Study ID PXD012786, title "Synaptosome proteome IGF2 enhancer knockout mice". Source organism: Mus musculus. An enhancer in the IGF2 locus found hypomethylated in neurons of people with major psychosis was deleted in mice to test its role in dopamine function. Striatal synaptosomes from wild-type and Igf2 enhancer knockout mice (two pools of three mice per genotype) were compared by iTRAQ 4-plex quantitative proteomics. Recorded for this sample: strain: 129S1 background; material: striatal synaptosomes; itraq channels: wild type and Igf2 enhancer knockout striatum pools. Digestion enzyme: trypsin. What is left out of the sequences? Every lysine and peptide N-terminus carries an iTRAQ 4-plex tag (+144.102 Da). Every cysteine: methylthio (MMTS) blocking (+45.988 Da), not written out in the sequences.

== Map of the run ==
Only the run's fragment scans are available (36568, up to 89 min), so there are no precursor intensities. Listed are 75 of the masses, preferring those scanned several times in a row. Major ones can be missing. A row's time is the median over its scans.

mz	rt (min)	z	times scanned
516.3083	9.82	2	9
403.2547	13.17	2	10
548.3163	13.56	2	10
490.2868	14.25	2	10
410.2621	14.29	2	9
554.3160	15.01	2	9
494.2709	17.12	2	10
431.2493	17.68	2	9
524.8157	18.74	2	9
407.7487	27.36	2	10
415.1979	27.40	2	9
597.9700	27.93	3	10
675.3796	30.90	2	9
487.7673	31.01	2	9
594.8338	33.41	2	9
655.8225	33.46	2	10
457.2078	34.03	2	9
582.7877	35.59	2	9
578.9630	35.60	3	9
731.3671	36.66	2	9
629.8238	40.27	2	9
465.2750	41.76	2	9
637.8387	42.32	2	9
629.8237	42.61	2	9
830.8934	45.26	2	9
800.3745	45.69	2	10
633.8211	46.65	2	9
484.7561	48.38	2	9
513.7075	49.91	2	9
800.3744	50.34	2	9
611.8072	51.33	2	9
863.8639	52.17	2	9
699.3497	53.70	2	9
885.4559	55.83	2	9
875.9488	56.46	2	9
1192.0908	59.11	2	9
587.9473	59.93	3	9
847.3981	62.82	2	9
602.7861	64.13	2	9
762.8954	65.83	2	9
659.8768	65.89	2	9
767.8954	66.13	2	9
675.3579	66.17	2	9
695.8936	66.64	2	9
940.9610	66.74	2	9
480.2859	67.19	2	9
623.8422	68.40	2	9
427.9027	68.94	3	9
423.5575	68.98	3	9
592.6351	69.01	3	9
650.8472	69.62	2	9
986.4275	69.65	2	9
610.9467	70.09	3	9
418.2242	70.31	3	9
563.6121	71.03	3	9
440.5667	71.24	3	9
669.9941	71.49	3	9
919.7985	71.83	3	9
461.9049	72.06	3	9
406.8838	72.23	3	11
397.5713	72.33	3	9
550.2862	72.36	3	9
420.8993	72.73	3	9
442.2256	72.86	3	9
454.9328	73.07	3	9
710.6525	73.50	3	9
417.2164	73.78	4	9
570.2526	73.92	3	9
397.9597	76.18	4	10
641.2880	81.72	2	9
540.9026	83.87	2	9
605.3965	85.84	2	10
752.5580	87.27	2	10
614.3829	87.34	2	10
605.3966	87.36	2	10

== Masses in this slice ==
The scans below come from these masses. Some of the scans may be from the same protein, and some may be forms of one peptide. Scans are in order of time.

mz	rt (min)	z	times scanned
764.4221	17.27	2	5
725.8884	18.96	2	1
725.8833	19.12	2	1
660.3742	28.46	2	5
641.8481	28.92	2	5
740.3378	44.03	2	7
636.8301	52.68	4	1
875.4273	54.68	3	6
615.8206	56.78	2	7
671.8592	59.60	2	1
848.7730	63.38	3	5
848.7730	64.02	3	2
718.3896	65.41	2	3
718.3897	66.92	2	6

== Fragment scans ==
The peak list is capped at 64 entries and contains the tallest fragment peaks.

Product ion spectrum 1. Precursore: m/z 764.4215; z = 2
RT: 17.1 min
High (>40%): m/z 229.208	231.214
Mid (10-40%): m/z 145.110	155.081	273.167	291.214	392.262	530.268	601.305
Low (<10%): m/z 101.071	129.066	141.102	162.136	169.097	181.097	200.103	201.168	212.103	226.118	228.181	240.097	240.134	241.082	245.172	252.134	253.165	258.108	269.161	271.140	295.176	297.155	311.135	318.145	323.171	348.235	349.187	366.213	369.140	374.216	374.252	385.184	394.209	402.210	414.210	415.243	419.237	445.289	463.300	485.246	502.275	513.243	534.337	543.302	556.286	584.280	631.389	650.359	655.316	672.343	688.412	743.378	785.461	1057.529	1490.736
Candidate: QEQAAAPGPAATK - almost certain, 99%
Protein: Cell cycle exit and neuronal differentiation protein 1 (Cend1, Q9JKC6)
Peak assignments:
101.071: immonium Q
145.110: intact tag
226.118: APG internal
240.134: AAP internal
245.172: a_1
252.134: PGP internal
271.140: QAA internal
273.167: b_1
291.214: y_1
297.155: AAPG internal
323.171: APGP internal
374.216: a_2
374.252: y_2-H2O
385.184: b_2-NH3
392.262: y_2
394.209: PGPAA internal
402.210: b_2
445.289: y_3-H2O
463.300: y_3
502.275: a_3
513.243: b_3-NH3
530.268: b_3
534.337: y_4
584.280: b_4-NH3
601.305: b_4
631.389: y_5
655.316: b_5-NH3
672.343: b_5
688.412: y_6
743.378: b_6
785.461: y_7

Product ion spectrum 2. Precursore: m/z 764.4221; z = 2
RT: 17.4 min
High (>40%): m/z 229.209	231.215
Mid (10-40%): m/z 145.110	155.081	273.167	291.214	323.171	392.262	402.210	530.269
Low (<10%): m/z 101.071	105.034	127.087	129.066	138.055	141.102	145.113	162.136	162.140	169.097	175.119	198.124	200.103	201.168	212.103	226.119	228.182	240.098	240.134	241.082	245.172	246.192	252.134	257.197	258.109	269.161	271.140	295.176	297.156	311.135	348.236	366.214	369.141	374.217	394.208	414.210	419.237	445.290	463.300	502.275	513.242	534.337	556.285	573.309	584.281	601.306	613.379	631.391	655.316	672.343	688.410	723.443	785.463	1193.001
Same precursor as scan 1 and at about the same time. The peaks in common include scan 1's b_5, y_1, y_2, y_3, y_4, y_5, y_6 and y_7.
Candidate: QEQAAAPGPAATK - almost certain, 99%
Protein: Cell cycle exit and neuronal differentiation protein 1 (Cend1, Q9JKC6)
Peak assignments:
101.071: immonium Q
145.110: intact tag
226.119: APG internal
240.134: AAP internal
245.172: a_1
252.134: PGP internal
271.140: QAA internal
273.167: b_1
291.214: y_1
297.156: AAPG internal
323.171: APGP internal
374.217: a_2
392.262: y_2
394.208: PGPAA internal
402.210: b_2
445.290: y_3-H2O
463.300: y_3
502.275: a_3
513.242: b_3-NH3
530.269: b_3
534.337: y_4
573.309: a_4
584.281: b_4-NH3
601.306: b_4
613.379: y_5-H2O
631.391: y_5
655.316: b_5-NH3
672.343: b_5
688.410: y_6
785.463: y_7

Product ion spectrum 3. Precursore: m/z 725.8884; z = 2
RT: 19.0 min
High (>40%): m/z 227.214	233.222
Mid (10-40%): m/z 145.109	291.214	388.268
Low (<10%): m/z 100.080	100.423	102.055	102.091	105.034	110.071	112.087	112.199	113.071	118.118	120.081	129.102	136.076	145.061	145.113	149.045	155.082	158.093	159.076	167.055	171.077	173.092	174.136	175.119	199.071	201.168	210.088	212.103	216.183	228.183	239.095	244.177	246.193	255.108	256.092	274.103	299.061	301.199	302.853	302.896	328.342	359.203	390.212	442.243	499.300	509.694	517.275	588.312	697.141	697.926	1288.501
Candidate: VDTGATGSTEPK - highly likely, 90%
Protein: G protein-regulated inducer of neurite outgrowth 1 (Gprin1, Q3UNH4)
Peak assignments:
102.055: immonium E
145.109: intact tag
216.183: a_1
244.177: b_1
291.214: y_1
359.203: b_2
388.268: y_2
442.243: b_3-H2O
499.300: y_3-H2O
517.275: b_4
588.312: b_5

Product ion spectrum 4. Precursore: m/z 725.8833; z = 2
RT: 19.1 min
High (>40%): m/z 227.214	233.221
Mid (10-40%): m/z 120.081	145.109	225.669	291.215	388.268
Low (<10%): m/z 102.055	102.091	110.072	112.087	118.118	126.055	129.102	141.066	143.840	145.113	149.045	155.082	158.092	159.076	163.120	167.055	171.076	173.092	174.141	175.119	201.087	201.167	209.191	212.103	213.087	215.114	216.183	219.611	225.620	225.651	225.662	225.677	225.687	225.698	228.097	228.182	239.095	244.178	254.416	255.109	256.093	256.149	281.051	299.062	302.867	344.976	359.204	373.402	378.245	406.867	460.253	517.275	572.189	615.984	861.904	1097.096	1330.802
The same precursor as scan 3 and at about the same time. The peaks in common include scan 3's b_1, b_2, b_4, y_1 and y_2.
Candidate: VDTGATGSTEPK - highly likely, 90%
Protein: G protein-regulated inducer of neurite outgrowth 1 (Gprin1, Q3UNH4)
Peak assignments:
102.055: immonium E
145.109: intact tag
216.183: a_1
244.178: b_1
291.215: y_1
359.204: b_2
388.268: y_2
460.253: b_3
517.275: b_4

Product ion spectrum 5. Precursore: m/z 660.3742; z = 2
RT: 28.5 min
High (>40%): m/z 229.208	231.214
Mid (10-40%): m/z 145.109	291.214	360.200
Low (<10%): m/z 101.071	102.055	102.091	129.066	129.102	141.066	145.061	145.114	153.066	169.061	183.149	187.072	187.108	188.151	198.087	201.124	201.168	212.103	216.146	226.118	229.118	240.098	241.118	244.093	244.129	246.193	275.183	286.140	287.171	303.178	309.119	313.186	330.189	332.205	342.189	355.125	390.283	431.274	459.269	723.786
Candidate: ASGVEGADVVK - almost certain, 99%
Protein: Hexokinase-1 (Hk1, P17710)
Peak assignments:
102.055: immonium E
145.109: intact tag
188.151: a_1
216.146: b_1
275.183: a_2
291.214: y_1
303.178: b_2
332.205: a_3
342.189: b_3-H2O
360.200: b_3
390.283: y_2
431.274: a_4
459.269: b_4

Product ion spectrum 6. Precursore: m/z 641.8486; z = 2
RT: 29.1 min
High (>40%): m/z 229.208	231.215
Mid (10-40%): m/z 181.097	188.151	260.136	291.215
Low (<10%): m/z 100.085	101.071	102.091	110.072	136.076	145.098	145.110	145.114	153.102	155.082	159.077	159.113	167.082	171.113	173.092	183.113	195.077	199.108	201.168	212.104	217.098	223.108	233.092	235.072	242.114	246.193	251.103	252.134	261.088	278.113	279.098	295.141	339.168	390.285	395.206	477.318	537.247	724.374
Candidate: DYNPTASVK - highly likely, 90%
Protein: Hexokinase-1 (Hk1, P17710)
Peak assignments:
136.076: immonium Y
145.110: intact tag
260.136: b_1
291.215: y_1
390.285: y_2
395.206: a_2
477.318: y_3
537.247: b_3

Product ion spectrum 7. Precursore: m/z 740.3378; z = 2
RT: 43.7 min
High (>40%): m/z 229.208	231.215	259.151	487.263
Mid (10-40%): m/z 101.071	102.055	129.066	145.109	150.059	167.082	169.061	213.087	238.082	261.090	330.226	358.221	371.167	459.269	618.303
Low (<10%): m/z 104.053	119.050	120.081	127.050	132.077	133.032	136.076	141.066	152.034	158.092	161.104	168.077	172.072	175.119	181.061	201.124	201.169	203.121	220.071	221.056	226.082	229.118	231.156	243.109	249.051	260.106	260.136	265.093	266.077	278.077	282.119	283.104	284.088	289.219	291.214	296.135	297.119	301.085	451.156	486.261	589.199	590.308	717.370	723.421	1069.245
Candidate: NVEMVEGNQGQM - almost certain, 99%
Protein: Hexokinase-1 (Hk1, P17710)
Peak assignments:
101.071: immonium Q
102.055: immonium E
104.053: immonium M
145.109: intact tag
150.059: y_1
231.156: a_1
259.151: b_1
260.106: y_2-H2O
261.090: y_2-NH3
330.226: a_2
358.221: b_2
459.269: a_3
487.263: b_3
590.308: a_4
618.303: b_4
717.370: b_5

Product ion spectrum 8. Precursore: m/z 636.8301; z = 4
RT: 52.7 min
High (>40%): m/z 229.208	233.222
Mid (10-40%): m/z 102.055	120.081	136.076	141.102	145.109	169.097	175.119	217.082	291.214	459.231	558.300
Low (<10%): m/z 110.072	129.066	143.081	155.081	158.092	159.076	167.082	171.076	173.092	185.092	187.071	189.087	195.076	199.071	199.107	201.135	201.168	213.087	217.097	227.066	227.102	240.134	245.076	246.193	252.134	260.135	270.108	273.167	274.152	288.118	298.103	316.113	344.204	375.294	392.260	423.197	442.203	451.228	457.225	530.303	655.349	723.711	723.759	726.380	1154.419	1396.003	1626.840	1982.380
Candidate: QADVPAAVTDAAATTPAAEDAATK - highly likely, 90%
Protein: Neuromodulin (Gap43, P06837)
Peak assignments:
102.055: immonium E
145.109: intact tag
273.167: b_1
291.214: y_1
344.204: b_2
392.260: y_2
442.203: b_3-NH3
459.231: b_3
530.303: a_4
558.300: b_4
655.349: b_5
726.380: b_6

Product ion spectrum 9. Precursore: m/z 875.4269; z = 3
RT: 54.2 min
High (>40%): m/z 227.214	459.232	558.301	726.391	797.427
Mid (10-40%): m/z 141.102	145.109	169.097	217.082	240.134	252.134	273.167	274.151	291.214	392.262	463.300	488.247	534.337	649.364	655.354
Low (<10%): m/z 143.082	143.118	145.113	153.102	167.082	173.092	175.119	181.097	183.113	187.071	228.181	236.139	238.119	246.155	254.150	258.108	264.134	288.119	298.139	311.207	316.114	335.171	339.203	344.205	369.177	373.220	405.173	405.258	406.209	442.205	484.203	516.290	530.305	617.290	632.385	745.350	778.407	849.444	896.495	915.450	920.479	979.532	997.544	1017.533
Relative to scan 8, this peptide measures about 79.97 Da heavier. The peaks in common include scan 8's b_1, b_2, b_3, b_4, b_5, b_6, y_1 and y_2.
Candidate: QADVPAAVTDAAATT(+79.97)PAAEDAATK - more likely than not, 75%; else QADVPAAVTDAAAT(+79.97)TPAAEDAATK - less likely, 20%
Protein: Neuromodulin (Gap43, P06837)
Peak assignments, taking the likeliest candidate:
141.102: PA-CO internal
143.082: AA internal
145.109: intact tag
169.097: PA internal
173.092: AT internal
187.071: AD internal
217.082: TD internal
240.134: PAA internal
258.108: DAA internal
273.167: b_1
288.119: TDA internal
291.214: y_1
316.114: AED internal
339.203: VPAA internal
344.205: b_2
369.177: PAAE internal
392.262: y_2
442.205: b_3-NH3
459.232: b_3
463.300: y_3
484.203: PAAED internal
530.305: a_4
534.337: y_4
558.301: b_4
649.364: y_5
655.354: b_5
726.391: b_6
778.407: y_6
797.427: b_7
849.444: y_7
896.495: b_8
920.479: y_8
979.532: b_9-H2O
997.544: b_9
1017.533: y_9

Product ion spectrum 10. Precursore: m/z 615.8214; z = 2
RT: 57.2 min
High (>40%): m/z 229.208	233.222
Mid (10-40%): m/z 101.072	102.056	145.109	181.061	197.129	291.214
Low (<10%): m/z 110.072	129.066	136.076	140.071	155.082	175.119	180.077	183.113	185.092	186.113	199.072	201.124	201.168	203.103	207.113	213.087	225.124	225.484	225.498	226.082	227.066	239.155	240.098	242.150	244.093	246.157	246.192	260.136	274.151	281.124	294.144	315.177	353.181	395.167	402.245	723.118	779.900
Candidate: no peptide assigned

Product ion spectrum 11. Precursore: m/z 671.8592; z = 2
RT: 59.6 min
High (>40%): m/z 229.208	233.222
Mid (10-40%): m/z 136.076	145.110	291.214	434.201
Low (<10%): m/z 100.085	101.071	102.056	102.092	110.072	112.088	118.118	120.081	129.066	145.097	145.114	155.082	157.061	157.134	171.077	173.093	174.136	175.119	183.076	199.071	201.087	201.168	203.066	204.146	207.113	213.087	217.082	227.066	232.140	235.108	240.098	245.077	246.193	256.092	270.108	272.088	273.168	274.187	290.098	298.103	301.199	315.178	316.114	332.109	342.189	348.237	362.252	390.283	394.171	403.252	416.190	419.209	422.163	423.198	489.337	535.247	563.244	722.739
Candidate: SSDEAYAIAK - almost certain, 99%
Protein: Succinate--CoA ligase [ADP-forming] subunit beta, mitochondrial (Sucla2, Q9Z2I9)
Peak assignments:
102.056: immonium E
136.076: immonium Y
145.110: intact tag
204.146: a_1
232.140: b_1
274.187: y_1-NH3
291.214: y_1
362.252: y_2
416.190: b_3-H2O
434.201: b_3
535.247: a_4
563.244: b_4

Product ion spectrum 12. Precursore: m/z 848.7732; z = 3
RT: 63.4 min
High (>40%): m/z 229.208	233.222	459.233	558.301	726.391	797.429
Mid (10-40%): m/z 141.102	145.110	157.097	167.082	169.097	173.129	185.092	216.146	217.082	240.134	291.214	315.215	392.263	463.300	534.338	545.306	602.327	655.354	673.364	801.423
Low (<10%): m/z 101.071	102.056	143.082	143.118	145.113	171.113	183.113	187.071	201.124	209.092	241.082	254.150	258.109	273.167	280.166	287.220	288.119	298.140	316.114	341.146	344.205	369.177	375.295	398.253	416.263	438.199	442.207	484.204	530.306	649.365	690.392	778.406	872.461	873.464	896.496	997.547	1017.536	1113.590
Same neutral mass as scan 8, at another charge, but 11 min later. Recurring here: that scan's b_1, b_2, b_3, b_4, b_5, b_6, y_1 and y_2.
Candidate: QADVPAAVTDAAATTPAAEDAATK - almost certain, 99%
Protein: Neuromodulin (Gap43, P06837)
Peak assignments:
101.071: immonium Q
102.056: immonium E
141.102: PA-CO internal
143.082: AA internal
143.118: AV-CO internal
145.110: intact tag
169.097: PA internal
171.113: AV internal
173.129: VT-CO internal
183.113: VT-H2O internal
187.071: AD internal
201.124: VT internal
217.082: TD internal
240.134: PAA internal
258.109: DAA internal
273.167: b_1
288.119: TDA internal
291.214: y_1
316.114: AED internal
344.205: b_2
369.177: PAAE internal
392.263: y_2
442.207: b_3-NH3
459.233: b_3
463.300: y_3
484.204: PAAED internal
530.306: a_4
534.338: y_4
558.301: b_4
649.365: y_5
655.354: b_5
726.391: b_6
778.406: y_6
797.429: b_7
896.496: b_8
997.547: b_9
1017.536: y_9
Probable second peptide in the scan: AVTEGAQAVEEPSIC (2+), giving b_2 315.215, b_3 416.263, b_4 545.306, b_5 602.327, b_6 673.364, b_7 801.423, b_8 872.461

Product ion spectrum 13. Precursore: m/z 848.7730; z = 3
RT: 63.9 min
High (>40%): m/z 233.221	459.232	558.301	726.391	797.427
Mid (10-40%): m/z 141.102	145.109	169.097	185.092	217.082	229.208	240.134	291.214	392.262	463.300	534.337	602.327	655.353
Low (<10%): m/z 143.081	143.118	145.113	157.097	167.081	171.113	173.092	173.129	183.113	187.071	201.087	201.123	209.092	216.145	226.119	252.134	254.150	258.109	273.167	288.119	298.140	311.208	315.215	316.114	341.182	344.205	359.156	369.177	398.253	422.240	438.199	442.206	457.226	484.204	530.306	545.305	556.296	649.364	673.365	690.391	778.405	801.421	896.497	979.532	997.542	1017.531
The same precursor as scan 12. Shared peaks include that scan's b_9, y_1, y_2, y_3, y_4, y_5, y_6 and y_9.
Candidate: QADVPAAVTDAAATTPAAEDAATK - almost certain, 99%
Protein: Neuromodulin (Gap43, P06837)
Peak assignments:
141.102: PA-CO internal
143.081: AA internal
143.118: AV-CO internal
145.109: intact tag
169.097: PA internal
171.113: AV internal
173.092: AT internal
173.129: VT-CO internal
183.113: VT-H2O internal
187.071: AD internal
201.087: AE internal
201.123: VT internal
217.082: TD internal
240.134: PAA internal
258.109: DAA internal
273.167: b_1
288.119: TDA internal
291.214: y_1
316.114: AED internal
341.182: TPAA internal
344.205: b_2
359.156: TDAA internal
369.177: PAAE internal
392.262: y_2
442.206: b_3-NH3
459.232: b_3
463.300: y_3
484.204: PAAED internal
530.306: a_4
534.337: y_4
558.301: b_4
649.364: y_5
655.353: b_5
726.391: b_6
778.405: y_6
797.427: b_7
896.497: b_8
979.532: b_9-H2O
997.542: b_9
1017.531: y_9
Probable second peptide in the scan: AVTEGAQAVEEPSIC (2+), giving b_2 315.215, b_4 545.305, b_5 602.327, b_6 673.365, b_7 801.421

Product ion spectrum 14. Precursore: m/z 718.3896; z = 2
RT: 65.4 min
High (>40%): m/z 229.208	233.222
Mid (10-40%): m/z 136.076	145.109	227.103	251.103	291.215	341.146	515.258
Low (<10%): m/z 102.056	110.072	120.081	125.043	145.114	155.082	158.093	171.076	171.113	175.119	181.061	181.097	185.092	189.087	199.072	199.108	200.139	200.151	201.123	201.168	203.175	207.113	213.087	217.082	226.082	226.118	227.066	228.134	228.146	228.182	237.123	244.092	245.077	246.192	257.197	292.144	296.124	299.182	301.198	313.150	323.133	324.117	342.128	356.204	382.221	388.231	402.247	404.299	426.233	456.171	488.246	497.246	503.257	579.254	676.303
Candidate: M(+15.99)ATDPENIIK - highly likely, 90%
Protein: Synaptophysin (Syp, Q62277)
Peak assignments:
102.056: immonium E
145.109: intact tag
291.215: y_1
292.144: b_1
299.182: b_2-CH4SO
404.299: y_2
515.258: b_4-CH4SO
579.254: b_4
676.303: b_5

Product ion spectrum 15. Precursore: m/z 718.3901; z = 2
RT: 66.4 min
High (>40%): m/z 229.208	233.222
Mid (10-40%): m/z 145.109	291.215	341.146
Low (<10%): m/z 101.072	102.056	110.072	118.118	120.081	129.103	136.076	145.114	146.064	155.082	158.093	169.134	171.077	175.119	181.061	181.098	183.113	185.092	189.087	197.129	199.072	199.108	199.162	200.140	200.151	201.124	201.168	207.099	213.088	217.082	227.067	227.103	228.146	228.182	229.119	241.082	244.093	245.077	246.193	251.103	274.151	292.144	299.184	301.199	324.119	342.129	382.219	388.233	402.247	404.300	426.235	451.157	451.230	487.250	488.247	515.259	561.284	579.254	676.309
Same precursor as scan 14. The peaks in common include scan 14's b_1, b_4, b_5, y_1 and y_2.
Candidate: M(+15.99)ATDPENIIK - highly likely, 90%
Protein: Synaptophysin (Syp, Q62277)
Peak assignments:
102.056: immonium E
145.109: intact tag
291.215: y_1
292.144: b_1
299.184: b_2-CH4SO
404.300: y_2
515.259: b_4-CH4SO
579.254: b_4
676.309: b_5

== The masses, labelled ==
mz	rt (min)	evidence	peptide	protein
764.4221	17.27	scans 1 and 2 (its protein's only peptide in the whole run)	QEQAAAPGPAATK	Cend1 (rests on one peptide)
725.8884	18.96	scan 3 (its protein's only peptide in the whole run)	VDTGATGSTEPK	Gprin1 (rests on one peptide)
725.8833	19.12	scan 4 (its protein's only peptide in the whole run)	VDTGATGSTEPK	Gprin1 (rests on one peptide)
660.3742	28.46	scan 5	ASGVEGADVVK	Hk1
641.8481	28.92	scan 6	DYNPTASVK	Hk1
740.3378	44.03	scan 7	NVEMVEGNQGQM	Hk1
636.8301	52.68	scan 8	QADVPAAVTDAAATTPAAEDAATK	Gap43
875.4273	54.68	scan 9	QADVPAAVTDAAATT(+79.97)PAAEDAATK (site uncertain)	Gap43
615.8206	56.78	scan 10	not assigned	-
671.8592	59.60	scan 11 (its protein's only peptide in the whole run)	SSDEAYAIAK	Sucla2 (rests on one peptide)
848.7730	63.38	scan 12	QADVPAAVTDAAATTPAAEDAATK	Gap43
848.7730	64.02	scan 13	QADVPAAVTDAAATTPAAEDAATK	Gap43
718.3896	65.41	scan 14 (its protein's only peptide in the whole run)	M(+15.99)ATDPENIIK	Syp (rests on one peptide)
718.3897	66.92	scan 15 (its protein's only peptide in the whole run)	M(+15.99)ATDPENIIK	Syp (rests on one peptide)

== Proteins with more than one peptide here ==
- Scans 5, 6 and 7: 3 peptides of Hexokinase-1 (Hk1, P17710). These scans cover residues 110-118, 233-243 and 748-759 of its 974 residues.